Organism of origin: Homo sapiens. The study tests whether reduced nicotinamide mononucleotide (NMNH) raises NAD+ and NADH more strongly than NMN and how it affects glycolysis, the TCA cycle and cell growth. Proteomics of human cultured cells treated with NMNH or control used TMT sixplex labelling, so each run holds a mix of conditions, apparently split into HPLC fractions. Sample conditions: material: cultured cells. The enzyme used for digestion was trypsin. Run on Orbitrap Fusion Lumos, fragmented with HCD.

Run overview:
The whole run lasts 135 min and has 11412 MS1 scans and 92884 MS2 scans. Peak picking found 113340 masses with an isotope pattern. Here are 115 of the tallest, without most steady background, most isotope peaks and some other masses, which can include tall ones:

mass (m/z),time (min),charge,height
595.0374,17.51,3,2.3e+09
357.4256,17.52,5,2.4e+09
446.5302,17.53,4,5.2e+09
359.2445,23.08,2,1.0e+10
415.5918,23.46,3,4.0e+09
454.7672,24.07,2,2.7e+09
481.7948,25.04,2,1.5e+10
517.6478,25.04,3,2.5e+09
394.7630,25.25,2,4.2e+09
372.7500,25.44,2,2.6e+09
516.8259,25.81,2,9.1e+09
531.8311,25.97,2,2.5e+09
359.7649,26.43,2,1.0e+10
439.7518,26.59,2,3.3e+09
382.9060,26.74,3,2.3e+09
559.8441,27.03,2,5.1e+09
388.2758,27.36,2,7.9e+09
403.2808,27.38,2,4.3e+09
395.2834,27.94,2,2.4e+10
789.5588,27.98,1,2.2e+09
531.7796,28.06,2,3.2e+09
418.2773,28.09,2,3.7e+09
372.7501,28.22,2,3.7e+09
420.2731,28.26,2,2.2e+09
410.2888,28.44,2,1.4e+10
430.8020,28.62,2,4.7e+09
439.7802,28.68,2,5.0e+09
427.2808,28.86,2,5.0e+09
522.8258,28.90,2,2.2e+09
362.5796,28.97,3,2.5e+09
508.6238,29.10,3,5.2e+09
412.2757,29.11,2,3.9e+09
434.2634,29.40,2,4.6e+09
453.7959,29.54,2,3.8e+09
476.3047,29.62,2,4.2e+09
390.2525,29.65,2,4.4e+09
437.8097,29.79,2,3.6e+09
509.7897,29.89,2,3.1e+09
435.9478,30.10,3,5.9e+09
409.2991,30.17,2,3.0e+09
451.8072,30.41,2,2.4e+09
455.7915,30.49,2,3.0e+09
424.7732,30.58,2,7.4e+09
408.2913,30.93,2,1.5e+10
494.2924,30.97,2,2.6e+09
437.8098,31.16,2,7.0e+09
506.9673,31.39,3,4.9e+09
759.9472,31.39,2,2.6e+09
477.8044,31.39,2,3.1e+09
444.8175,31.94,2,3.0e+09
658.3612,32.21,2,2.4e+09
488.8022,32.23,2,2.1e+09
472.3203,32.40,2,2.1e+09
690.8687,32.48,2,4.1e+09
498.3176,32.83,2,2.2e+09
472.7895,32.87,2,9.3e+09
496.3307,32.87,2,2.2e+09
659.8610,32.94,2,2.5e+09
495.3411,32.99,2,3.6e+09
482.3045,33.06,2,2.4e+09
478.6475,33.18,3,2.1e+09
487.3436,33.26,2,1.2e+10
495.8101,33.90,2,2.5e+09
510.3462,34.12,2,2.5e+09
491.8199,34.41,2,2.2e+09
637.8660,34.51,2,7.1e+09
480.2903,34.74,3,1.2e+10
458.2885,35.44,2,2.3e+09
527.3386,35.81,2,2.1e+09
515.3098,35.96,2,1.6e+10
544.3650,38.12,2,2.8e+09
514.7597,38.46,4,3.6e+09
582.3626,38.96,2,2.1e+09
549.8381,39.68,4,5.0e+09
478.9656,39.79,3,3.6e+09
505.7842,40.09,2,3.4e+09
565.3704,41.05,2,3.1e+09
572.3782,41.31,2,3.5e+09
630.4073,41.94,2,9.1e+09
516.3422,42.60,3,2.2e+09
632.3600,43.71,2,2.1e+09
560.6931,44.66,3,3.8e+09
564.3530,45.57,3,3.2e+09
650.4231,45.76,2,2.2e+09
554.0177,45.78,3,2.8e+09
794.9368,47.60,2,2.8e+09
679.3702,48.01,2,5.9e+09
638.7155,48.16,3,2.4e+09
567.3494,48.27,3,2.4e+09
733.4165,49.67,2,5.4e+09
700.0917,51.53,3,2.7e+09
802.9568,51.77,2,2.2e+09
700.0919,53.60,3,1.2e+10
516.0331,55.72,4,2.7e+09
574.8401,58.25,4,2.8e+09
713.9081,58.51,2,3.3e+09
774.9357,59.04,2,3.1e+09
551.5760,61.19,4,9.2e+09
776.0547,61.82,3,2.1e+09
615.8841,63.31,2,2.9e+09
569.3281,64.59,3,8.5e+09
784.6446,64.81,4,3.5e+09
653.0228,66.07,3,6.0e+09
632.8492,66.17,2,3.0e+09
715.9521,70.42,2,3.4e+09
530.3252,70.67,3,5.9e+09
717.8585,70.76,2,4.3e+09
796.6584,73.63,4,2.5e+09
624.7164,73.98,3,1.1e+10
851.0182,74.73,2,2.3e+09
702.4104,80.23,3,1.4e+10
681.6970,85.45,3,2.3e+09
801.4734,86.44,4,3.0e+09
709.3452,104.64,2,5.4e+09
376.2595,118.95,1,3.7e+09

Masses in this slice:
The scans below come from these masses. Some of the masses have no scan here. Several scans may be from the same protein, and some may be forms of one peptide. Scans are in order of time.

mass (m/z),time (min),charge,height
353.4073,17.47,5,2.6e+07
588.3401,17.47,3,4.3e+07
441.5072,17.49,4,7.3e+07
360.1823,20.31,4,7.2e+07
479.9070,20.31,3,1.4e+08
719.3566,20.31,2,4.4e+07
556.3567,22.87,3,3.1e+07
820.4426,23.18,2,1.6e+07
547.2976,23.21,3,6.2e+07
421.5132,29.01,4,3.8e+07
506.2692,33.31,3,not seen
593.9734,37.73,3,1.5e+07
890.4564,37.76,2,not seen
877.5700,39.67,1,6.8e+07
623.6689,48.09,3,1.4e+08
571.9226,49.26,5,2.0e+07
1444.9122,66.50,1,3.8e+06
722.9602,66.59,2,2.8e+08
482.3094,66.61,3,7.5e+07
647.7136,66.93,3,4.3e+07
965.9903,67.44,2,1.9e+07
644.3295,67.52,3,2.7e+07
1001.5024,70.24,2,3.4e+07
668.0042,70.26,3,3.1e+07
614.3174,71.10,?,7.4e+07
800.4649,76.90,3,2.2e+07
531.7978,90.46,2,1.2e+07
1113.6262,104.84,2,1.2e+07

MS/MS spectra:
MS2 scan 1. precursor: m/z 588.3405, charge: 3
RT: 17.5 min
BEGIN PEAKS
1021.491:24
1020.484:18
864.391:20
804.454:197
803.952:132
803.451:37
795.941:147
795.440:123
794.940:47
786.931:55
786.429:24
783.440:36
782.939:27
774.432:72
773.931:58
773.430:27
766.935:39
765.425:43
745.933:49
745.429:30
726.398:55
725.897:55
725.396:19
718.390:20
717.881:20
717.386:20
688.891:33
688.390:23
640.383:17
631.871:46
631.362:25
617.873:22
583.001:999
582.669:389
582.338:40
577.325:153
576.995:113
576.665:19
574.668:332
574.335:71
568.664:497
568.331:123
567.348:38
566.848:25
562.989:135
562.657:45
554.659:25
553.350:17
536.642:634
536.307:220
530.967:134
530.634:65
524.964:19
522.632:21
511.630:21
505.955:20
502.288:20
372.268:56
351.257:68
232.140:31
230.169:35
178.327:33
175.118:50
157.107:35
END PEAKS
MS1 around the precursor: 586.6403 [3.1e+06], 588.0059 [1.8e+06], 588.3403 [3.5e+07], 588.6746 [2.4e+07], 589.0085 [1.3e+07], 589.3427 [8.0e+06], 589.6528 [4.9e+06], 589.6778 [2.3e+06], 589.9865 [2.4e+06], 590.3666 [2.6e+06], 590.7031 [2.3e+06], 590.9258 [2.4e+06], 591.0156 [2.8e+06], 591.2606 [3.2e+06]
Ions assigned: 582.669 prec-NH3+++ | 372.268 b2++ | 175.118 y1 | 794.940 b9++ | 582.338 prec-H2O+++ | 157.107 y1-H2O | 230.169 tag ion | 688.891 b7++ isotope | 232.140 y2 | 631.362 b6++ | 566.848 b5++ | 786.429 b9-NH3++ | 1021.491 y8 isotope | 688.390 b7++ | 502.288 y4 | 1020.484 y8
Rank 1: [TMT6plex]-K[TMT6plex]RPYEENRGR (prob. 0.90)
Protein: Heterogeneous nuclear ribonucleoprotein U-like protein 1 (HNRNPUL1, Q9BUJ2)

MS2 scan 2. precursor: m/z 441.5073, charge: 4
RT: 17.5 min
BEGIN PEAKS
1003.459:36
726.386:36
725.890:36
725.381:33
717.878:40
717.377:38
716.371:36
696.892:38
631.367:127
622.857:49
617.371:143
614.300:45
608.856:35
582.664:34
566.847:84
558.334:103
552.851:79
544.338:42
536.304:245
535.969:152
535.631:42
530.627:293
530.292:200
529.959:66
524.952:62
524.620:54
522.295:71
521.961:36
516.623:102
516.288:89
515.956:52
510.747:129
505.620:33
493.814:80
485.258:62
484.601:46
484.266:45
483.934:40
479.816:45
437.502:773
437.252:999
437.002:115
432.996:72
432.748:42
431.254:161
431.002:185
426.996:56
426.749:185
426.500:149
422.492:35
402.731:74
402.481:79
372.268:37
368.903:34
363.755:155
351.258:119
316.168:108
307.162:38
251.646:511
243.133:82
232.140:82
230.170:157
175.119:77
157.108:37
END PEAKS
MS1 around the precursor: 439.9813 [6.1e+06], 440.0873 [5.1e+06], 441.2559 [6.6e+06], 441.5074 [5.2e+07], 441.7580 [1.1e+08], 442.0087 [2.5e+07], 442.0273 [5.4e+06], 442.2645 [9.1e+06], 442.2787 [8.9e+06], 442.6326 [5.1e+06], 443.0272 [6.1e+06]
Same neutral mass as scan 1, in a different charge state and at about the same time. Shared peaks include that scan's b2++, b5++, b6++, y1 and y2.
Ions assigned: 437.252 prec-NH3++++ | 437.502 prec-NH3++++ isotope | 251.646 y4++ | 230.170 tag ion | 363.755 b2-NH3++ | 510.747 y8++ | 631.367 b6++ | 437.002 prec-H2O++++ | 316.168 y5++ | 558.334 b5-NH3++ | 566.847 b5++ | 243.133 y4-NH3++ | 232.140 y2 | 493.814 b4-NH3++ | 175.119 y1 | 485.258 y4-NH3 | 622.857 b6-NH3++ | 614.300 y5-NH3 | 307.162 y5-H2O++ | 157.108 y1-H2O | 372.268 b2++ | 1003.459 y8-NH3
Rank 1: [TMT6plex]-K[TMT6plex]RPYEENRGR (prob. 0.99)
Protein: Heterogeneous nuclear ribonucleoprotein U-like protein 1 (HNRNPUL1, Q9BUJ2)

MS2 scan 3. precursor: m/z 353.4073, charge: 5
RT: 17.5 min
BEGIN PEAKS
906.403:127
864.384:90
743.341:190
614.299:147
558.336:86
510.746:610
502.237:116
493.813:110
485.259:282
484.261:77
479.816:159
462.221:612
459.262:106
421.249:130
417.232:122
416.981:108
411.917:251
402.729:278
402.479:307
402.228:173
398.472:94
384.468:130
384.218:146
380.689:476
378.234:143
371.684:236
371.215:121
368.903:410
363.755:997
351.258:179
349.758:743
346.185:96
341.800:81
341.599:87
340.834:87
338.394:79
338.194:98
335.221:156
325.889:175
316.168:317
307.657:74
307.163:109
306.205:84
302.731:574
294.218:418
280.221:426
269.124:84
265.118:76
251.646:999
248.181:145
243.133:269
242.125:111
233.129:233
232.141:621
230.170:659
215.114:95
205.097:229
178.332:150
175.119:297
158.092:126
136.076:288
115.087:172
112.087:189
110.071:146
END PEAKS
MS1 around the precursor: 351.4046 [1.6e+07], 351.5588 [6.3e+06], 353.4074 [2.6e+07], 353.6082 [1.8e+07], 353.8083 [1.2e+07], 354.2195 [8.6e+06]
Same neutral mass as scan 2, at another charge and at about the same time. The peaks in common include that scan's y1, y2, y4++, y5++ and y8++.
Ions assigned: 251.646 y4++ | 363.755 b2-NH3++ | 230.170 tag ion | 232.141 y2 | 462.221 y7++ | 510.746 y8++ | 380.689 y6++ | 294.218 b1++ | 316.168 y5++ | 175.119 y1 | 136.076 immonium Y | 485.259 y4-NH3 | 243.133 y4-NH3++ | 371.684 y6-H2O++ | 743.341 y6-NH3 | 112.087 immonium R-NH3 | 335.221 b4+++ | 614.299 y5-NH3 | 378.234 b5+++ | 421.249 b6+++ | 906.403 y7-NH3 | 158.092 y1-NH3 | 371.215 y3-NH3 | 502.237 y8-NH3++ | 493.813 b4-NH3++ | 307.163 y5-H2O++ | 459.262 b7+++ | 215.114 y2-NH3 | 340.834 y8+++ | 558.336 b5-NH3++ | 307.657 y5-NH3++
Rank 1: [TMT6plex]-K[TMT6plex]RPYEENRGR (prob. 0.99)
Protein: Heterogeneous nuclear ribonucleoprotein U-like protein 1 (HNRNPUL1, Q9BUJ2)

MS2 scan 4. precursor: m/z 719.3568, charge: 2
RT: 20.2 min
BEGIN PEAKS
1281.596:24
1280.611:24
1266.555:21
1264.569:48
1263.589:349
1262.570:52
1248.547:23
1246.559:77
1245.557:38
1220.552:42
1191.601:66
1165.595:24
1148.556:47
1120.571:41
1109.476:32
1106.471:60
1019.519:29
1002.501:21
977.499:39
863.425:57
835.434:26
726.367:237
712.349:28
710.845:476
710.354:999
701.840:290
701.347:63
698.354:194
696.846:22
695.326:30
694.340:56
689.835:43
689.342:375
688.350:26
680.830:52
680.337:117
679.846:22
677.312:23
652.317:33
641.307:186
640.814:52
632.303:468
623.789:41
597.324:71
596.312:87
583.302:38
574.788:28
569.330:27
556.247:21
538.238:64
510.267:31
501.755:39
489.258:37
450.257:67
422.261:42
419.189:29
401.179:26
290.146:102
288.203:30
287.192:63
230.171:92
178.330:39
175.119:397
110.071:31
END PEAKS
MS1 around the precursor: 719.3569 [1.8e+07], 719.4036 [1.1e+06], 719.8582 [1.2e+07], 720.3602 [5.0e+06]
Ions assigned: 710.354 prec-H2O++ | 710.845 prec-NH3++ | 632.303 b8++ | 175.119 y1 | 1263.589 b8 | 726.367 b4 | 290.146 y2 | 230.171 tag ion | 1246.559 b8-NH3 | 597.324 b3 | 450.257 b2 | 538.238 internal HRED | 287.192 b1 | 863.425 b5 | 694.340 y5-H2O | 422.261 a2 | 623.789 b8-NH3++ | 501.755 b6-NH3++ | 510.267 b6++ | 110.071 immonium H | 695.326 y5-NH3 | 1019.519 b6 | 419.189 y3 | 574.788 b7++ | 712.349 y5 | 569.330 a3 | 835.434 a5 | 401.179 y3-H2O | 1002.501 b6-NH3
Rank 1: [TMT6plex]-GYFEHREDR (prob. 0.99)
Protein: Heterogeneous nuclear ribonucleoprotein U-like protein 1 (HNRNPUL1, Q9BUJ2)

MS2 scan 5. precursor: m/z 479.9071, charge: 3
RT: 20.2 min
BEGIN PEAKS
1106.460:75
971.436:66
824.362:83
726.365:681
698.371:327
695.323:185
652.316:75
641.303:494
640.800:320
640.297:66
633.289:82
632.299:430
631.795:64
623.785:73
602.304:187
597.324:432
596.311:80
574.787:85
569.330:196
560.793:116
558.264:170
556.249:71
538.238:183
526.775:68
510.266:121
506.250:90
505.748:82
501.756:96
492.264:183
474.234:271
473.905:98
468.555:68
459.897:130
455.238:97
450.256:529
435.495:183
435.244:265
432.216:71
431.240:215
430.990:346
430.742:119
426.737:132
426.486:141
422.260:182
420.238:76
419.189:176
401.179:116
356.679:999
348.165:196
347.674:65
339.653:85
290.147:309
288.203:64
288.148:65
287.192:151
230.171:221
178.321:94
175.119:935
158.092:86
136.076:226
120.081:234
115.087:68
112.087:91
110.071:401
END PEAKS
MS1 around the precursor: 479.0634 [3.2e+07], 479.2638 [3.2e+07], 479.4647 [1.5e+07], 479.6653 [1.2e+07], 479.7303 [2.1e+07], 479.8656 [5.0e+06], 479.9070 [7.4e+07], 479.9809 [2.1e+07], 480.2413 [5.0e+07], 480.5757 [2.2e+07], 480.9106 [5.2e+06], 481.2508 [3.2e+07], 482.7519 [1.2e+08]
The same neutral mass as scan 4, at another charge and at about the same time. Shared peaks include that scan's b3, b4, b6++, b7++, b8++, y1, y2 and y3.
Ions assigned: 356.679 y5++ | 175.119 y1 | 726.365 b4 | 450.256 b2 | 597.324 b3 | 632.299 b8++ | 110.071 immonium H | 698.371 a4 | 290.147 y2 | 474.234 prec-NH3+++ | 120.081 immonium F | 136.076 immonium Y | 230.171 tag ion | 569.330 a3 | 348.165 y5-NH3++ | 695.323 y5-NH3 | 538.238 internal HRED | 422.260 a2 | 419.189 y3 | 558.264 y4-NH3 | 287.192 b1 | 510.266 b6++ | 401.179 y3-H2O | 473.905 prec-H2O+++ | 501.756 b6-NH3++ | 112.087 immonium R-NH3 | 158.092 y1-NH3 | 574.787 b7++ | 824.362 y6-NH3 | 623.785 b8-NH3++ | 432.216 b5++ | 971.436 y7-NH3 | 347.674 y5-H2O++ | 288.148 y4++
Rank 1: [TMT6plex]-GYFEHREDR (prob. 0.99)
Protein: Heterogeneous nuclear ribonucleoprotein U-like protein 1 (HNRNPUL1, Q9BUJ2)

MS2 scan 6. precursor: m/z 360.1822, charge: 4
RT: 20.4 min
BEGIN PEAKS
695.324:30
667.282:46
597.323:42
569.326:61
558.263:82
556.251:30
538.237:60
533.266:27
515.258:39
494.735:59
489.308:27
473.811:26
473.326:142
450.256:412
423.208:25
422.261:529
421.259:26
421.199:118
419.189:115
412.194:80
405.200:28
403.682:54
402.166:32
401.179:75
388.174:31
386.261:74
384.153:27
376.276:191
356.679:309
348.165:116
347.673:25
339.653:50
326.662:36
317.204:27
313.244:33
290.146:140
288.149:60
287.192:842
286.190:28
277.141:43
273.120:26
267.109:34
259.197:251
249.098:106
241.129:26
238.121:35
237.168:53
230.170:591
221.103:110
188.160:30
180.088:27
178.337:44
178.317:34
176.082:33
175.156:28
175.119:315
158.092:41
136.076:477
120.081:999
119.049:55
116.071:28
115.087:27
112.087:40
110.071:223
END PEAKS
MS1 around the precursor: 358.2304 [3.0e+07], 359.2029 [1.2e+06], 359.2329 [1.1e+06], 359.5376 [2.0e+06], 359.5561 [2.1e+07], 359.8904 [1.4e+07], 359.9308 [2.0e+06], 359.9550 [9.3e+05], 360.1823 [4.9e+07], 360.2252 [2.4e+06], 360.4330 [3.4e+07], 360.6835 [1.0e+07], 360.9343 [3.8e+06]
Same neutral mass as scan 5, in a different charge state and at about the same time. The peaks in common include that scan's b1, b2, b3, y1, y2, y3, y4++ and y5++.
Ions assigned: 120.081 immonium F | 287.192 b1 | 230.170 tag ion | 422.261 a2 | 136.076 immonium Y | 450.256 b2 | 175.119 y1 | 356.679 y5++ | 259.197 a1 | 110.071 immonium H | 290.146 y2 | 421.199 y6++ | 348.165 y5-NH3++ | 419.189 y3 | 249.098 internal EH-H2O | 558.263 y4-NH3 | 412.194 y6-H2O++ | 401.179 y3-H2O | 569.326 a3 | 288.149 y4++ | 538.237 internal HRED | 494.735 y7++ | 597.323 b3 | 158.092 y1-NH3 | 112.087 immonium R-NH3 | 238.121 y5+++ | 267.109 internal EH | 402.166 y3-NH3 | 695.324 y5-NH3 | 273.120 y2-NH3 | 347.673 y5-H2O++ | 423.208 b5-H2O++
Rank 1: [TMT6plex]-GYFEHREDR (prob. 0.99)
Protein: Heterogeneous nuclear ribonucleoprotein U-like protein 1 (HNRNPUL1, Q9BUJ2)

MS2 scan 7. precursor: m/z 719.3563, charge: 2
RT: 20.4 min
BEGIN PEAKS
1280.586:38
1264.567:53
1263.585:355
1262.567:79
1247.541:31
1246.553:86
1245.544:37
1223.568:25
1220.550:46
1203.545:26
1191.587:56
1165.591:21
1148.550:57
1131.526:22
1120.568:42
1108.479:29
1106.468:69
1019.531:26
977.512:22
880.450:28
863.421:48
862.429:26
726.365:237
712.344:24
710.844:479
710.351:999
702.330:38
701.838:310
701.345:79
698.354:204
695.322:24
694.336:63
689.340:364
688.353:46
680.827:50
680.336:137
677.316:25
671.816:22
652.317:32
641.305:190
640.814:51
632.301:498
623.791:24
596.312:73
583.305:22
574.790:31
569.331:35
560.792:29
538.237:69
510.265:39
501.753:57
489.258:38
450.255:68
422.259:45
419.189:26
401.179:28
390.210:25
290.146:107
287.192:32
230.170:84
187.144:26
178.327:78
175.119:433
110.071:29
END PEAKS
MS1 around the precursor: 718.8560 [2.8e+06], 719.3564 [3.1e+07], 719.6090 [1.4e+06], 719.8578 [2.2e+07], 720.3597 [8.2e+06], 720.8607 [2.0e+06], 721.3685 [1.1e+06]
The same precursor as scan 4 and at about the same time. Shared peaks include that scan's b6++, b7++, b8, b8++, y1, y2, y3 and y5.
Ions assigned: 710.351 prec-H2O++ | 632.301 b8++ | 710.844 prec-NH3++ | 175.119 y1 | 1263.585 b8 | 726.365 b4 | 290.146 y2 | 1246.553 b8-NH3 | 230.170 tag ion | 538.237 internal HRED | 450.255 b2 | 694.336 y5-H2O | 501.753 b6-NH3++ | 1148.550 b7 | 863.421 b5 | 422.259 a2 | 1120.568 a7 | 510.265 b6++ | 569.331 a3 | 287.192 b1 | 574.790 b7++ | 110.071 immonium H | 401.179 y3-H2O | 1019.531 b6 | 419.189 y3 | 712.344 y5 | 695.322 y5-NH3 | 623.791 b8-NH3++ | 1131.526 b7-NH3
Rank 1: [TMT6plex]-GYFEHREDR (prob. 0.99)
Protein: Heterogeneous nuclear ribonucleoprotein U-like protein 1 (HNRNPUL1, Q9BUJ2)

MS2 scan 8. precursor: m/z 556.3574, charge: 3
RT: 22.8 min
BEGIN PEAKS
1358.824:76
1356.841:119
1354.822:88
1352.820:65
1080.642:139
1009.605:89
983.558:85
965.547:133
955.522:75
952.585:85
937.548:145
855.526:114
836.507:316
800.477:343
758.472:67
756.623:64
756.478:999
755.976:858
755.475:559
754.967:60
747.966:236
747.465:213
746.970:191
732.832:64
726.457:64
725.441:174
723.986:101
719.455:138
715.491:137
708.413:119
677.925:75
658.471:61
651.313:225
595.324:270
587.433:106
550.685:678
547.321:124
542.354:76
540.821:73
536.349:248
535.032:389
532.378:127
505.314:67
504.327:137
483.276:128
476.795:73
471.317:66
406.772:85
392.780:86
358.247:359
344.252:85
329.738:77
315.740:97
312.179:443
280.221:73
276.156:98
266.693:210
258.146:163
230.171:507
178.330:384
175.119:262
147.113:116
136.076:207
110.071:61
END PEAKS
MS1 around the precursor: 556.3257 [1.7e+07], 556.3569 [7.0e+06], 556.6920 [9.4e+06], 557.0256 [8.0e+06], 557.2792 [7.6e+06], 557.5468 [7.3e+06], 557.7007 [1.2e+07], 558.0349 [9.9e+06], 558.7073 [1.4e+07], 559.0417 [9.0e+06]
Ions assigned: 550.685 prec-NH3+++ | 230.171 tag ion | 358.247 b3++ | 175.119 y1 | 747.966 b8++ 2nd isotope | 747.465 b8++ isotope | 266.693 y2++ | 746.970 b8++ | 1080.642 y8 | 715.491 b3 | 532.378 y2 | 855.526 y5 | 587.433 b1 | 1009.605 y7 | 406.772 b4++ | 952.585 y6 | 329.738 b2++ | 476.795 y6++ | 540.821 y8++ | 758.472 y4 | 658.471 b2
Rank 1: [TMT6plex]-K[TMT6plex]AGPPPEK[TMT6plex]R (prob. 0.99)
Protein: Heterogeneous nuclear ribonucleoprotein U-like protein 1 (HNRNPUL1, Q9BUJ2)

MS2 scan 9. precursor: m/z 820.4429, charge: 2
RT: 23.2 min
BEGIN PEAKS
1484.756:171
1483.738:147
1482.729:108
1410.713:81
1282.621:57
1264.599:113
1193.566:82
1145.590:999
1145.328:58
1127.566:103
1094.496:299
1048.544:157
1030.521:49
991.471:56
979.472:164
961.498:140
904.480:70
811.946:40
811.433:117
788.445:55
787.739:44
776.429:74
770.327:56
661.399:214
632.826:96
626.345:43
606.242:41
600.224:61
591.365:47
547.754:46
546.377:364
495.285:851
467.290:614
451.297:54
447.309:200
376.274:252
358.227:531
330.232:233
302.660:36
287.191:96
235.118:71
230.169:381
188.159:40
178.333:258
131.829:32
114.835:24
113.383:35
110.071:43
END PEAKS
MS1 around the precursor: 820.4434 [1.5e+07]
Ions assigned: 1145.590 y10 | 495.285 b3 | 467.290 a3 | 358.227 b2 | 230.169 tag ion | 546.377 y3 | 1094.496 b10 | 376.274 y1 | 330.232 a2 | 661.399 y4 | 447.309 y2 | 979.472 b9 | 1048.544 y9 | 961.498 y8 | 811.433 prec-H2O++ | 1264.599 b12 | 632.826 y11-H2O++ | 287.191 b1 | 1193.566 b11 | 776.429 y5 | 235.118 internal HP | 904.480 y7 | 1030.521 y9-H2O | 547.754 b10++ | 110.071 immonium H
Rank 1: [TMT6plex]-GAHPSGGADDVAK[TMT6plex] (prob. 0.99)
Protein: Cytoskeleton-associated protein 4 (CKAP4, Q07065)

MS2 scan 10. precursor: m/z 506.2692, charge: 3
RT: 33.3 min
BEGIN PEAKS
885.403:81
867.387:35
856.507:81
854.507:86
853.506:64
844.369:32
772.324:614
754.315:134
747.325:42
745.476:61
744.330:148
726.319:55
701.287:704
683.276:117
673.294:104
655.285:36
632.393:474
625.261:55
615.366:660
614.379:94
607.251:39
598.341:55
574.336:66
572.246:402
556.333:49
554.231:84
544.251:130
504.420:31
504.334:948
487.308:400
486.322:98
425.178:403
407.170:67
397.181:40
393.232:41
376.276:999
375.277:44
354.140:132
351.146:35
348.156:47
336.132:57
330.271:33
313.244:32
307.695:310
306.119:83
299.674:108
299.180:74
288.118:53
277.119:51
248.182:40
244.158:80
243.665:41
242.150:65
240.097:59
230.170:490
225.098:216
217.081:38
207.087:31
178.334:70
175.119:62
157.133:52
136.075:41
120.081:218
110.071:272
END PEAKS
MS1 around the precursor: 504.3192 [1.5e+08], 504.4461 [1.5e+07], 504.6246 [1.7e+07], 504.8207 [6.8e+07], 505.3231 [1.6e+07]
Ions assigned: 376.276 y1 | 504.334 y2 | 701.287 b6 | 615.366 y3-NH3 | 772.324 b7 | 230.170 tag ion | 632.393 y3 | 425.178 b4 | 572.246 b5 | 487.308 y2-NH3 | 110.071 immonium H | 120.081 immonium F | 225.098 b2 | 744.330 a7 | 754.315 b7-H2O | 354.140 b3 | 544.251 a5 | 683.276 b6-H2O | 673.294 a6 | 486.322 y2-H2O | 614.379 y3-H2O | 554.231 b5-H2O | 885.403 b8 | 244.158 y2-NH3++ | 407.170 b4-H2O | 242.150 internal LQ | 745.476 y4 | 336.132 b3-H2O | 288.118 internal SEA | 277.119 internal FE | 348.156 internal EAF | 397.181 a4 | 217.081 internal SE | 351.146 b6++ | 207.087 b2-H2O
Rank 1: HSEAFEALQQK[TMT6plex] (prob. 0.99)
Protein: Cytoskeleton-associated protein 4 (CKAP4, Q07065)

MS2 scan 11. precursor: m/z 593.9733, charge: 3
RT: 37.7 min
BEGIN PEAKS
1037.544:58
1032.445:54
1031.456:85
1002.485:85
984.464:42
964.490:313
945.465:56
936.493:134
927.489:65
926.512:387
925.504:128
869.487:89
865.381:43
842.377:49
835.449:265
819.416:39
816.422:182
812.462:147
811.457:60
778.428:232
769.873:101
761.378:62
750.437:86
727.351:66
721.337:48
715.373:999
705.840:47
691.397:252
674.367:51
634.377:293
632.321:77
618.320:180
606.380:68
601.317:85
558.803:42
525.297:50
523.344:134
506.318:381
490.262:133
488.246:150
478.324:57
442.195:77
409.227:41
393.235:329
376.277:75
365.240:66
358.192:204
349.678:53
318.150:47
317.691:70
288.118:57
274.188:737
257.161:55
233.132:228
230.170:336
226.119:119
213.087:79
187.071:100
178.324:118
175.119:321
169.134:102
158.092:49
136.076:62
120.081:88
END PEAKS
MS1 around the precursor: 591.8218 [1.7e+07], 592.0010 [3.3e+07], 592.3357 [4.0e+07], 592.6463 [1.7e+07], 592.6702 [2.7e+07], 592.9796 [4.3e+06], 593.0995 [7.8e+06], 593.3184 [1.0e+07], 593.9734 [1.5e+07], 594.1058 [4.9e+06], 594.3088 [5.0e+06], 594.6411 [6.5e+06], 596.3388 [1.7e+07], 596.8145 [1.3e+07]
Ions assigned: 715.373 y6 | 274.188 y2 | 506.318 b2 | 230.170 tag ion | 393.235 b1 | 175.119 y1 | 964.490 b7 | 634.377 b3 | 835.449 b6 | 691.397 b4 | 778.428 b5 | 358.192 y6++ | 816.422 y7 | 618.320 y5 | 936.493 a7 | 490.262 y4 | 226.119 internal PQ | 187.071 internal GE | 750.437 a5 | 1002.485 y9 | 442.195 internal PQTD | 606.380 a3 | 365.240 a1 | 136.076 immonium Y | 288.118 internal GET | 478.324 a2 | 945.465 y8 | 257.161 y2-NH3 | 349.678 y6-NH3++ | 674.367 b4-NH3 | 158.092 y1-NH3
Rank 1: [TMT6plex]-YLQGSGETPQTDVR (prob. 0.99)
Protein: Neutral alpha-glucosidase AB (GANAB, Q14697)

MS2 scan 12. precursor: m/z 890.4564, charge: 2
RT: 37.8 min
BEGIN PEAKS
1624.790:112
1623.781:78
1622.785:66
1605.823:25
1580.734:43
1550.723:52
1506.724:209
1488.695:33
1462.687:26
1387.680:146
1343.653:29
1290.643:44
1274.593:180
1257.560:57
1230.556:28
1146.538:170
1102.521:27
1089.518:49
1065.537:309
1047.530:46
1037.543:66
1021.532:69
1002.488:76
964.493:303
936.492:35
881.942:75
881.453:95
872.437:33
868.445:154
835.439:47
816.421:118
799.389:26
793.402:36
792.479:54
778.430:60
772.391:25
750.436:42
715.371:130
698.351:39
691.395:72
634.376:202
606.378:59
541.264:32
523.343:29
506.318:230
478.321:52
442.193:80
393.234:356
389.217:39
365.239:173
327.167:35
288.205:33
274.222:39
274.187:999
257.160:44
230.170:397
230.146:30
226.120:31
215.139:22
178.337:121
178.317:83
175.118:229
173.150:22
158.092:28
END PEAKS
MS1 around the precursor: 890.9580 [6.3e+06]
The same neutral mass as scan 11, at another charge and at about the same time. Shared peaks include that scan's b4, b5, b7, y1, y2, y6, y7 and y9.
Ions assigned: 274.187 y2 | 230.170 tag ion | 393.234 b1 | 1065.537 b8 | 964.493 b7 | 506.318 b2 | 175.118 y1 | 1506.724 b12 | 634.376 b3 | 1274.593 y12 | 365.239 a1 | 1146.538 y11 | 1387.680 y13 | 715.371 y6 | 816.421 y7 | 881.453 prec-H2O++ | 442.193 internal PQTD | 1002.488 y9 | 881.942 prec-NH3++ | 691.395 b4 | 1037.543 a8 | 778.430 b5 | 606.378 a3 | 1257.560 y12-NH3 | 478.321 a2 | 1089.518 y10 | 1047.530 b8-H2O | 1290.643 b10 | 257.160 y2-NH3 | 750.436 a5 | 698.351 y6-NH3 | 389.217 y3 | 327.167 internal TPQ | 541.264 internal PQTDV | 226.120 internal PQ | 158.092 y1-NH3 | 799.389 y7-NH3
Rank 1: [TMT6plex]-YLQGSGETPQTDVR (prob. 0.99)
Protein: Neutral alpha-glucosidase AB (GANAB, Q14697)

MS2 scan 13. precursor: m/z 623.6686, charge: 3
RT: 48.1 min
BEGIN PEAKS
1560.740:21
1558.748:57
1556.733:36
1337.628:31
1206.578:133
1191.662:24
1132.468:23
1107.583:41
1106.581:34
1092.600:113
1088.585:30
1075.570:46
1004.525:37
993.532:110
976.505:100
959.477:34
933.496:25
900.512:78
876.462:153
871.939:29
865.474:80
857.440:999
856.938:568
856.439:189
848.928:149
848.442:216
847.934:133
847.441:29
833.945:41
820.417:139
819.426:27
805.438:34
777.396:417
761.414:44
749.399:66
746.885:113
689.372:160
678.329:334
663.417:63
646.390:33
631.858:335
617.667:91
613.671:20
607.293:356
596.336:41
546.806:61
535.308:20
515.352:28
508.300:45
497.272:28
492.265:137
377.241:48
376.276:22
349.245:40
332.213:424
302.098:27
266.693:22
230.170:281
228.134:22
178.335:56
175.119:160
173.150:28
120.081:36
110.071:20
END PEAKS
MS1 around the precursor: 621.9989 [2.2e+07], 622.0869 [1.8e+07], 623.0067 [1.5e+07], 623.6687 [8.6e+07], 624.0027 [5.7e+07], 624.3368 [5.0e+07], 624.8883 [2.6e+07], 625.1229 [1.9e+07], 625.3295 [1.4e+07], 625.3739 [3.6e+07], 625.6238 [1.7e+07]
Ions assigned: none made
Rank 1: unassigned

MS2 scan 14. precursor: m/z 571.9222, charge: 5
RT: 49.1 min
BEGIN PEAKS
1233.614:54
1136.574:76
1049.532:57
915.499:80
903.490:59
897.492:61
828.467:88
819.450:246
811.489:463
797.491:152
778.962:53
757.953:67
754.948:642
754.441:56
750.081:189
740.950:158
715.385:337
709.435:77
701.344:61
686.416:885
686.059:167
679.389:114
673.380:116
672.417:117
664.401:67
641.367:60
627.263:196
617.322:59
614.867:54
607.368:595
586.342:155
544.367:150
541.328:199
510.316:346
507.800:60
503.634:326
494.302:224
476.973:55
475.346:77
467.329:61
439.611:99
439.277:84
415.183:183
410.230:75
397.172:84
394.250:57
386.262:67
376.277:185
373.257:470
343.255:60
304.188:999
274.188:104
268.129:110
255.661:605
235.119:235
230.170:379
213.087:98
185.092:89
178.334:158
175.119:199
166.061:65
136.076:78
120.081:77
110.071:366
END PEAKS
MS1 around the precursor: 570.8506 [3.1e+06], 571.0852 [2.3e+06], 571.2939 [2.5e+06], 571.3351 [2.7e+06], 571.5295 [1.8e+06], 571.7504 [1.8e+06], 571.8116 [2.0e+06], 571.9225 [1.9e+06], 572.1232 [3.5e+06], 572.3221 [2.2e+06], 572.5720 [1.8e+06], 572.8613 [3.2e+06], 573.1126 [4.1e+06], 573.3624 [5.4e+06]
Ions assigned: 304.188 y5++ | 686.416 b8++ | 754.948 b9++ | 255.661 y4++ | 607.368 y5 | 373.257 y3 | 811.489 b10++ | 230.170 tag ion | 110.071 immonium H | 510.316 y4 | 715.385 b4 | 503.634 b9+++ | 819.450 y7 | 235.119 internal PH | 541.328 b10+++ | 175.119 y1 | 627.263 internal PSTEPD | 750.081 b16+++ | 415.183 internal PSTE | 586.342 b3 | 544.367 internal SVK[TMT6plex] | 679.389 b14+++ | 274.188 y2 | 213.087 internal PD | 185.092 internal PS | 828.467 b5 | 915.499 b6 | 1136.574 y10 | 410.230 y7++ | 897.492 b6-H2O | 343.255 b1 | 617.322 y11++ | 1049.532 y9 | 1233.614 y11
Rank 1: [TMT6plex]-INEEISVK[TMT6plex]HLPSTEPDPHVVR isolated at M+1 (prob. 0.99)
Protein: Heterogeneous nuclear ribonucleoprotein U-like protein 1 (HNRNPUL1, Q9BUJ2)

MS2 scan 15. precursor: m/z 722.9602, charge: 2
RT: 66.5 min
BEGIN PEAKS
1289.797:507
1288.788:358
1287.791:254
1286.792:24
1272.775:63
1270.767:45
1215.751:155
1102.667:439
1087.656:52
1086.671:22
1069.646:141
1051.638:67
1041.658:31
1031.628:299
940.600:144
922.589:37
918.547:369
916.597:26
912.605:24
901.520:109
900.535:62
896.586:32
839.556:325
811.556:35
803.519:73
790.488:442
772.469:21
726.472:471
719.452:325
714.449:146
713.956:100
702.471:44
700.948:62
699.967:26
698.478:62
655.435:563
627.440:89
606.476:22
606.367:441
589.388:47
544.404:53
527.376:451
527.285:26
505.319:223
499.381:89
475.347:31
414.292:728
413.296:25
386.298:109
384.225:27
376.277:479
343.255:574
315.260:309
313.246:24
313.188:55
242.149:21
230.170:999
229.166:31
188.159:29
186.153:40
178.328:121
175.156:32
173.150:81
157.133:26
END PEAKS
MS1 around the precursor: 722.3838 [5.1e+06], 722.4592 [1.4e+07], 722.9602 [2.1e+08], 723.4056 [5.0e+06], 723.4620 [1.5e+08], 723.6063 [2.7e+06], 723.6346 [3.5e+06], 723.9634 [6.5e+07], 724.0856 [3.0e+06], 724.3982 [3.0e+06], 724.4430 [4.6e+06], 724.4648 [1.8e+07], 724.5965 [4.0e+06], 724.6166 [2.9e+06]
Ions assigned: 230.170 tag ion | 414.292 b2 | 343.255 b1 | 655.435 b4 | 376.277 y1 | 726.472 b5 | 527.376 b3 | 790.488 y5 | 606.367 y3 | 1102.667 y8 | 918.547 y6 | 719.452 y4 | 839.556 b6 | 315.260 a1 | 1031.628 y7 | 505.319 y2 | 714.449 prec-NH3++ | 940.600 b7 | 1069.646 b8 | 901.520 y6-NH3 | 386.298 a2 | 713.956 prec-H2O++ | 627.440 a4 | 499.381 a3 | 1051.638 b8-H2O | 900.535 y6-H2O | 698.478 a5 | 313.188 internal ALQ | 922.589 b7-H2O | 811.556 a6 | 1041.658 a8 | 384.225 internal ALQA | 912.605 a7 | 242.149 internal LQ
Rank 1: [TMT6plex]-LALQALTEK[TMT6plex] (prob. 0.99)
Protein: Cytoskeleton-associated protein 4 (CKAP4, Q07065)

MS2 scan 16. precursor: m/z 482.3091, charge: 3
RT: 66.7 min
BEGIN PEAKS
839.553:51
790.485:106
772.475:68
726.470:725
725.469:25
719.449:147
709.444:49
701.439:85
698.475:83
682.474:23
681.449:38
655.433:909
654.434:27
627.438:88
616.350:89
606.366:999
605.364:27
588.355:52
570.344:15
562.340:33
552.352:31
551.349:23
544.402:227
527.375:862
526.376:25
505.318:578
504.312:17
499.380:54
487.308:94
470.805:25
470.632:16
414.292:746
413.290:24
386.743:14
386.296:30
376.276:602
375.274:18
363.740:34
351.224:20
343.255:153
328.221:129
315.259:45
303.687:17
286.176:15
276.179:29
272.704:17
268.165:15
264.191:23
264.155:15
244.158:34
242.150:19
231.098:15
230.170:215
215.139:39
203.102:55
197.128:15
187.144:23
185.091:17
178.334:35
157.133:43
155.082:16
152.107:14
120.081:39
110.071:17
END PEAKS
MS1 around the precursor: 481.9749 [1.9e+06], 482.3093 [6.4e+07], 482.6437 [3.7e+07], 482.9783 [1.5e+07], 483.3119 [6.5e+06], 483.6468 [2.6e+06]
The same neutral mass as scan 15, in a different charge state and at about the same time. Recurring here: that scan's b4, b5, b6, y1, y2, y3, y4 and y5.
Ions assigned: 606.366 y3 | 655.433 b4 | 527.375 b3 | 414.292 b2 | 726.470 b5 | 376.276 y1 | 505.318 y2 | 230.170 tag ion | 343.255 b1 | 719.449 y4 | 790.485 y5 | 487.308 y2-H2O | 627.438 a4 | 701.439 y4-H2O | 698.475 a5 | 772.475 y5-H2O | 203.102 internal TE-CO | 499.380 a3 | 588.355 y3-H2O | 839.553 b6 | 709.444 b5-NH3 | 315.259 a1 | 215.139 internal LT | 244.158 y2-H2O++ | 386.296 a2 | 187.144 internal LT-CO | 351.224 y4-H2O++ | 242.150 internal LQ | 303.687 y3++ | 286.176 internal ALT | 197.128 internal LT-H2O | 231.098 internal TE | 268.165 internal ALT-H2O | 386.743 y5-H2O++
Rank 1: [TMT6plex]-LALQALTEK[TMT6plex] (prob. 0.99)
Protein: Cytoskeleton-associated protein 4 (CKAP4, Q07065)

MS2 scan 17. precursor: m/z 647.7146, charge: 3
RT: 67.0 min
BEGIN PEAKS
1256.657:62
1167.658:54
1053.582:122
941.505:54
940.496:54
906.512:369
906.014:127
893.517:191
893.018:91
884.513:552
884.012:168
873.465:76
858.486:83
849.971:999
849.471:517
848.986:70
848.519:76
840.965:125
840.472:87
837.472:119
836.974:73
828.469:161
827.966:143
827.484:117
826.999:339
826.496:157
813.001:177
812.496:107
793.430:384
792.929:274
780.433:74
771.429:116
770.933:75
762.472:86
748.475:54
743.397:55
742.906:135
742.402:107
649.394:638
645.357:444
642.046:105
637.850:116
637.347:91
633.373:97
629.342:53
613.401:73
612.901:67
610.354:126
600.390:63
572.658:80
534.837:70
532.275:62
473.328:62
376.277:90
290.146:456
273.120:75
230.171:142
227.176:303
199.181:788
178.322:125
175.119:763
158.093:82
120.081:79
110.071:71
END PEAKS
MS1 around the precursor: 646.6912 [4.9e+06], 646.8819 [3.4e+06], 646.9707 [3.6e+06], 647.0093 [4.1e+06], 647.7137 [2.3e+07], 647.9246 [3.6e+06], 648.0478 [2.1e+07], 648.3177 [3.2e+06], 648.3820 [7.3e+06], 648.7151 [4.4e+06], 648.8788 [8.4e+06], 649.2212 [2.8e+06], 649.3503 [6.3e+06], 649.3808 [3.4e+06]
Ions assigned: 849.971 y14-NH3++ isotope | 199.181 a2 | 175.119 y1 | 849.471 y14-NH3++ | 290.146 y2 | 645.357 y5 | 793.430 y13-NH3++ isotope | 227.176 b2 | 792.929 y13-NH3++ | 884.012 b15++ | 826.496 b14++ | 742.906 y12-NH3++ isotope | 906.014 y15-NH3++ | 637.850 y10++ isotope | 742.402 y12-NH3++ | 637.347 y10++ | 158.093 y1-NH3 | 120.081 immonium F | 873.465 y7 | 273.120 y2-NH3 | 534.837 b9++ | 848.986 y14-H2O++ | 1256.657 y10-NH3 | 532.275 y4 | 748.475 b7-NH3 | 629.342 internal PFRLD
Rank 1: IILTARPFRLDLLEDR (prob. 0.80)
Protein: Neutral alpha-glucosidase AB (GANAB, Q14697), if the peptide is right

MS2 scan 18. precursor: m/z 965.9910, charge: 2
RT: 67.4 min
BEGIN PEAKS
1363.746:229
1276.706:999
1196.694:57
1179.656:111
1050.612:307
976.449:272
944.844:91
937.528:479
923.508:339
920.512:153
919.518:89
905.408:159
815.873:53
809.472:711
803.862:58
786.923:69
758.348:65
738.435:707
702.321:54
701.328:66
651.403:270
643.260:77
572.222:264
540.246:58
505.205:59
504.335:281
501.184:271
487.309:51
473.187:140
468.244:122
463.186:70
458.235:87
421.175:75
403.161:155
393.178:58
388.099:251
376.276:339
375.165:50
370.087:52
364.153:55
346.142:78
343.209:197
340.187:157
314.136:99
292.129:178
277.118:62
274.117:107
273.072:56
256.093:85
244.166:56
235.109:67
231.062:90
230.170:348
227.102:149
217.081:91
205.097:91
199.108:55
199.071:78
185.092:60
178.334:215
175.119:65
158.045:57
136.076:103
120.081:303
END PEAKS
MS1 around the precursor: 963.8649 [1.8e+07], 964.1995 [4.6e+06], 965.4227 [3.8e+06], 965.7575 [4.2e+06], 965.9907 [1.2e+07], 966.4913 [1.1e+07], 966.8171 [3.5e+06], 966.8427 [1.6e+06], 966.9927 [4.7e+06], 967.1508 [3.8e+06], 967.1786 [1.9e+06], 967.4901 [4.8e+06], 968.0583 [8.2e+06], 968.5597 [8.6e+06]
Ions assigned: 1276.706 y9 | 809.472 y5 | 738.435 y4 | 937.528 y6 | 230.170 tag ion | 376.276 y1 | 1050.612 y7 | 120.081 immonium F | 504.335 y2 | 976.449 b9-H2O | 651.403 y3 | 1363.746 y10 | 292.129 b3 | 340.187 internal PEL | 403.161 b4-H2O | 920.512 y6-NH3 | 227.102 internal PE | 468.244 internal PELQ | 1179.656 y8 | 274.117 b3-H2O | 314.136 internal SPE | 205.097 b2 | 217.081 internal SE | 919.518 y6-H2O | 346.142 internal SEF-H2O | 199.071 internal SE-H2O | 421.175 b4 | 235.109 internal FS | 277.118 internal EF | 185.092 internal SP | 393.178 a4 | 199.108 internal PE-CO | 364.153 internal SEF | 487.309 y2-NH3
Rank 1: FGSEFSPELQASFQK[TMT6plex] (prob. 0.99)
Protein: Hemoglobin fetal subunit beta (P02081, Bos taurus) (or a close relative), a common contaminant

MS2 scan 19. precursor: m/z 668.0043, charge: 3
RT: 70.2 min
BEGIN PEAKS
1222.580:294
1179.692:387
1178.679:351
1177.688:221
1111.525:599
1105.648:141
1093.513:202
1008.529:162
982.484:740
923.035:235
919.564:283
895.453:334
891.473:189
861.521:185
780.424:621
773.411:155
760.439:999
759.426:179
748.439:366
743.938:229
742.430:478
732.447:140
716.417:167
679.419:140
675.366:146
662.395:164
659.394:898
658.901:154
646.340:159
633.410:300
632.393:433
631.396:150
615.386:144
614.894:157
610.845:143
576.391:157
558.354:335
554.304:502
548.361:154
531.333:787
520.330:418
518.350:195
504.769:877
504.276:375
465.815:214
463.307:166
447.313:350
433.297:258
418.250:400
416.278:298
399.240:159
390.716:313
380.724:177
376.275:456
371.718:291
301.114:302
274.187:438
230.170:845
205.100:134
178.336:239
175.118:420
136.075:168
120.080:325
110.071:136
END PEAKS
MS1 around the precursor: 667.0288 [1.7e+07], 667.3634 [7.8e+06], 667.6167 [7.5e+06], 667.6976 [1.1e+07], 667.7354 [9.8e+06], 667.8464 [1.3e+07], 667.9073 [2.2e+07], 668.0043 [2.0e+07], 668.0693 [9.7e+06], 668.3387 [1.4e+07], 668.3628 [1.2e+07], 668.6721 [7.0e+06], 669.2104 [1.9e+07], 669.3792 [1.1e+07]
Ions assigned: 760.439 b5 | 659.394 b4 | 230.170 tag ion | 531.333 b3 | 982.484 y8 | 780.424 y6 | 1111.525 y9 | 742.430 b5-H2O | 274.187 y2 | 175.118 y1 | 418.250 b2 | 504.276 y4 | 895.453 y7 | 390.716 y6++ | 1222.580 b9 | 1093.513 y9-H2O | 891.473 b6 | 136.075 immonium Y | 631.396 a4 | 732.447 a5
Rank 1: [TMT6plex]-STLQTMESDIYTEVR (prob. 0.99)
Protein: Cytoskeleton-associated protein 4 (CKAP4, Q07065)

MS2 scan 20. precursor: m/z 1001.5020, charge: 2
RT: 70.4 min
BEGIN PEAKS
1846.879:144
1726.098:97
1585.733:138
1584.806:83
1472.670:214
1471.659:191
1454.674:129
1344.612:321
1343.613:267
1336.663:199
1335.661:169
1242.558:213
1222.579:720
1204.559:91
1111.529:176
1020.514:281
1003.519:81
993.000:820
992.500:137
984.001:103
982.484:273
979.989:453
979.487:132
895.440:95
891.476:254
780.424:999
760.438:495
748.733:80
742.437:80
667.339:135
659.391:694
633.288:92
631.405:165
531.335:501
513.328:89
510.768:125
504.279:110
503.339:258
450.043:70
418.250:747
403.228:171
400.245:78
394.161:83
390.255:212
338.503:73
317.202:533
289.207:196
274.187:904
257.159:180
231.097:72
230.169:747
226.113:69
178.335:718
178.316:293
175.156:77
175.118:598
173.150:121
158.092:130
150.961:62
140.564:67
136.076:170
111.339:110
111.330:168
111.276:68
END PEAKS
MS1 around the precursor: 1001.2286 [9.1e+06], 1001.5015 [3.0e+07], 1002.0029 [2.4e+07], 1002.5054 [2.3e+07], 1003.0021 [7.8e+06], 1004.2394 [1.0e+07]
The same neutral mass as scan 19, at another charge and at about the same time. The peaks in common include that scan's b9, y1, y2, y4, y6, y7, y8 and y9.
Ions assigned: 780.424 y6 | 274.187 y2 | 993.000 prec-NH3++ | 230.169 tag ion | 418.250 b2 | 1222.579 b9 | 659.391 b4 | 175.118 y1 | 317.202 b1 | 531.335 b3 | 760.438 b5 | 1344.612 y11 isotope | 1020.514 b7 | 982.484 y8 | 1343.613 y11 | 503.339 a3 | 891.476 b6 | 1472.670 y12 isotope | 1242.558 y10 | 390.255 a2 | 1336.663 b10 isotope | 289.207 a1 | 1471.659 y12 | 257.159 y2-NH3 | 1111.529 y9 | 403.228 y3 | 136.076 immonium Y | 1335.661 b10 | 992.500 prec-H2O++ | 667.339 y5 | 158.092 y1-NH3 | 504.279 y4 | 895.440 y7 | 1204.559 b9-H2O | 513.328 b3-H2O | 394.161 internal YTE | 231.097 internal TE
Rank 1: [TMT6plex]-STLQTMESDIYTEVR (prob. 0.99)
Protein: Cytoskeleton-associated protein 4 (CKAP4, Q07065)

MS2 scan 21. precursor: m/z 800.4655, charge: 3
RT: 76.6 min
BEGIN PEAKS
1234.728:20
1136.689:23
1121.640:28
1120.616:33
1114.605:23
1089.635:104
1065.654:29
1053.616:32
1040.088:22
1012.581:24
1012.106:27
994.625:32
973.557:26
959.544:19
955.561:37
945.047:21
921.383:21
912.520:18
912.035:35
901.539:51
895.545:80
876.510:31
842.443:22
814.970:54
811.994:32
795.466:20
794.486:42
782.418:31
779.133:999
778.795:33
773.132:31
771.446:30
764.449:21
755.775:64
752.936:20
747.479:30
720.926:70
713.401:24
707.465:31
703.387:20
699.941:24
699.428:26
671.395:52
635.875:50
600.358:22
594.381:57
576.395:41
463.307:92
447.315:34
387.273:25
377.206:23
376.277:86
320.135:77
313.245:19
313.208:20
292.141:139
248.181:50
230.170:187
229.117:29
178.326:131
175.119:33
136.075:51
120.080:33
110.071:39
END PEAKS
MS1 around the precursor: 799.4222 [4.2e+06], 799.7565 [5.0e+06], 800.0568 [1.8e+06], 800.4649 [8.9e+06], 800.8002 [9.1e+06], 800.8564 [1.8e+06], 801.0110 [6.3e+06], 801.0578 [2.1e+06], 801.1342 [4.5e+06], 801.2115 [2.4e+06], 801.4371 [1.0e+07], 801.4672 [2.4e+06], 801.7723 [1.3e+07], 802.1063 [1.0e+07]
Ions assigned: 779.133 prec-CH4SO+++ | 230.170 tag ion | 376.277 y1 | 895.545 y6 | 594.381 y3 | 794.486 y5 | 955.561 y14++ | 912.035 y13++ | 447.315 y2 | 120.080 immonium F | 811.994 y11++ | 994.625 y7 | 707.465 y4 | 876.510 y12++ | 747.479 y10++ | 1065.654 y8 | 1012.106 y15++ | 713.401 b5-CH4SO | 1136.689 y9 | 377.206 b1 | 842.443 b6-CH4SO | 703.387 b9++ | 752.936 b10++
Rank 1: [TMT6plex]-M[Oxidation]LSAEEK[TMT6plex]AAVTSLFAK[TMT6plex] (prob. 0.99)
Protein: Hemoglobin fetal subunit beta (P02081, Bos taurus) (or a close relative), a common contaminant

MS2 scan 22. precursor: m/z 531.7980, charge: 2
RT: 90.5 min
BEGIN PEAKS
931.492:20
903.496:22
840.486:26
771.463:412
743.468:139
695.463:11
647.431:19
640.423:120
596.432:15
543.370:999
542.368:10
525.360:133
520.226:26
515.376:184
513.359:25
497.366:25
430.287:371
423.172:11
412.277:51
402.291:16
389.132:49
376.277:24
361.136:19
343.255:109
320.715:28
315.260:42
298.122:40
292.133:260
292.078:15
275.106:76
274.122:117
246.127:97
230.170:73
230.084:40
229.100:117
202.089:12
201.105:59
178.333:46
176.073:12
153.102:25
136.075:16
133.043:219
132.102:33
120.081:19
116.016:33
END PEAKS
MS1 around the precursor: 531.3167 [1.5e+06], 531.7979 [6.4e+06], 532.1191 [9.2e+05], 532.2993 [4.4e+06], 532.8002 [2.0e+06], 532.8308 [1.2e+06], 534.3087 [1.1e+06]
Ions assigned: 543.370 b3 | 771.463 b5 | 430.287 b2 | 292.133 y2 | 133.043 immonium C(cam) | 515.376 a3 | 743.468 a5 | 525.360 b3-H2O | 640.423 b4 | 274.122 y2-H2O | 229.100 internal PM | 343.255 b1 | 230.170 tag ion | 201.105 internal PM-CO | 412.277 b2-H2O | 389.132 internal PMC[Carbamidomethyl] | 315.260 a1 | 132.102 y1 | 520.226 y4 | 903.496 a6 | 931.492 b6 | 402.291 a2 | 292.078 internal MC[Carbamidomethyl] | 423.172 y3
Rank 1: [TMT6plex]-ISIPMC[Carbamidomethyl]L (prob. 0.99)
Protein: Neutral alpha-glucosidase AB (GANAB, Q14697)

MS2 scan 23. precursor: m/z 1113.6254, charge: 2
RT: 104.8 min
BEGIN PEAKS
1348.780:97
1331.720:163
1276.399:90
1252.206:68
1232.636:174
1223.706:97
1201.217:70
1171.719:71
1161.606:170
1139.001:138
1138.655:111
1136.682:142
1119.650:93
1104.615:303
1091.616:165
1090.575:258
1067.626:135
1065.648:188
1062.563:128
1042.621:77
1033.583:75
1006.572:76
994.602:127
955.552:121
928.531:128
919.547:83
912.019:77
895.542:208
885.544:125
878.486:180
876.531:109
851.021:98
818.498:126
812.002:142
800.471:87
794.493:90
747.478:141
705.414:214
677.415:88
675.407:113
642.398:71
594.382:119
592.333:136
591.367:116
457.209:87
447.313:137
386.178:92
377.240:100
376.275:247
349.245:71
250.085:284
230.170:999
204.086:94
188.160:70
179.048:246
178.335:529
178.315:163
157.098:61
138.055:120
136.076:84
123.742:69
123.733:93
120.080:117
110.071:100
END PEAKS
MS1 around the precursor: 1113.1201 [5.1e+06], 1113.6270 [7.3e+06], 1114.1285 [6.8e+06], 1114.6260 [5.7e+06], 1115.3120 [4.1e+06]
Relative to scan 21, the neutral mass is about 173.14 Da lighter. Shared peaks include that scan's y1, y2, y3, y5, y6, y7, y8 and y9.
Ions assigned: 230.170 tag ion | 1104.615 prec-H2O++ | 1090.575 b7 | 376.275 y1 | 895.542 y6 | 1065.648 y8 | 1232.636 b9 | 1161.606 b8 | 1331.720 b10 | 1136.682 y9 | 447.313 y2 | 1062.563 a7 | 994.602 y7 | 594.382 y3 | 120.080 immonium F | 1119.650 y9-NH3 | 794.493 y5
Rank 1: [TMT6plex]-MLSAEEK[Lactyl]AAVTSLFAK[TMT6plex] (prob. 0.70)
Protein: Hemoglobin fetal subunit beta (P02081, Bos taurus) (or a close relative), a common contaminant, if the peptide is right

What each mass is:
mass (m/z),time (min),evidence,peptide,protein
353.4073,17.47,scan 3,[TMT6plex]-K[TMT6plex]RPYEENRGR,HNRNPUL1
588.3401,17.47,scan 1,[TMT6plex]-K[TMT6plex]RPYEENRGR,HNRNPUL1
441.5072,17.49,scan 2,[TMT6plex]-K[TMT6plex]RPYEENRGR,HNRNPUL1
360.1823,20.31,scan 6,[TMT6plex]-GYFEHREDR,HNRNPUL1
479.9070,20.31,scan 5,[TMT6plex]-GYFEHREDR,HNRNPUL1
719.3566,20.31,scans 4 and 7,[TMT6plex]-GYFEHREDR,HNRNPUL1
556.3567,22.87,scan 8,[TMT6plex]-K[TMT6plex]AGPPPEK[TMT6plex]R,HNRNPUL1
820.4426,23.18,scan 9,[TMT6plex]-GAHPSGGADDVAK[TMT6plex],CKAP4
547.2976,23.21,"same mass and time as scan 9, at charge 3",[TMT6plex]-GAHPSGGADDVAK[TMT6plex],CKAP4
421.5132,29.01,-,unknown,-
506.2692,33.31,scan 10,HSEAFEALQQK[TMT6plex],CKAP4
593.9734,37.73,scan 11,[TMT6plex]-YLQGSGETPQTDVR,GANAB
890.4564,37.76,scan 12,[TMT6plex]-YLQGSGETPQTDVR,GANAB
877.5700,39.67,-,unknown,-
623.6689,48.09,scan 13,unknown,-
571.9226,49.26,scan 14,[TMT6plex]-INEEISVK[TMT6plex]HLPSTEPDPHVVR isolated at M+1,HNRNPUL1
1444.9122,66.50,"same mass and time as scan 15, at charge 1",[TMT6plex]-LALQALTEK[TMT6plex],CKAP4
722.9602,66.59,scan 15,[TMT6plex]-LALQALTEK[TMT6plex],CKAP4
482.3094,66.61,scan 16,[TMT6plex]-LALQALTEK[TMT6plex],CKAP4
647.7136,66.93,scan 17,IILTARPFRLDLLEDR (uncertain),"GANAB, if the peptide is right"
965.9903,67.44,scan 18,FGSEFSPELQASFQK[TMT6plex],"Hemoglobin fetal subunit beta (P02081) of Bos taurus (or a close relative), a contaminant"
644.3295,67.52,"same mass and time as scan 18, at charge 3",FGSEFSPELQASFQK[TMT6plex],"Hemoglobin fetal subunit beta (P02081) of Bos taurus (or a close relative), a contaminant"
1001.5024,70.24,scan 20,[TMT6plex]-STLQTMESDIYTEVR,CKAP4
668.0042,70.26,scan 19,[TMT6plex]-STLQTMESDIYTEVR,CKAP4
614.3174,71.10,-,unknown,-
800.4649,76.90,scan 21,[TMT6plex]-M[Oxidation]LSAEEK[TMT6plex]AAVTSLFAK[TMT6plex],"Hemoglobin fetal subunit beta (P02081) of Bos taurus (or a close relative), a contaminant"
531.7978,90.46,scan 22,[TMT6plex]-ISIPMC[Carbamidomethyl]L,GANAB
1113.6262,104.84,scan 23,[TMT6plex]-MLSAEEK[Lactyl]AAVTSLFAK[TMT6plex] (uncertain),"Hemoglobin fetal subunit beta (P02081) of Bos taurus (or a close relative), a contaminant, if the peptide is right"

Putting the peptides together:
- Scans 1, 2, 3, 4, 5, 6, 7, 8 and 14: 4 peptides of Heterogeneous nuclear ribonucleoprotein U-like protein 1 (HNRNPUL1, Q9BUJ2). These scans cover residues 172-190, 263-283 and 600-608 of its 856 residues.
- Scans 9, 10, 15, 16, 19 and 20: 4 peptides of Cytoskeleton-associated protein 4 (CKAP4, Q07065). These scans cover residues 22-34, 312-326, 347-355 and 395-405 of its 602 residues.
- Scans 11, 12 and 22: 2 peptides of Neutral alpha-glucosidase AB (GANAB, Q14697). These scans cover residues 341-354 and 628-634 of its 944 residues. Scan 17 may belong here too.
- Scans 18 and 21: 2 peptides of Hemoglobin fetal subunit beta (P02081, Bos taurus), a common contaminant. These scans cover residues 1-16 and 117-131 of its 145 residues. Scan 23 may belong here too.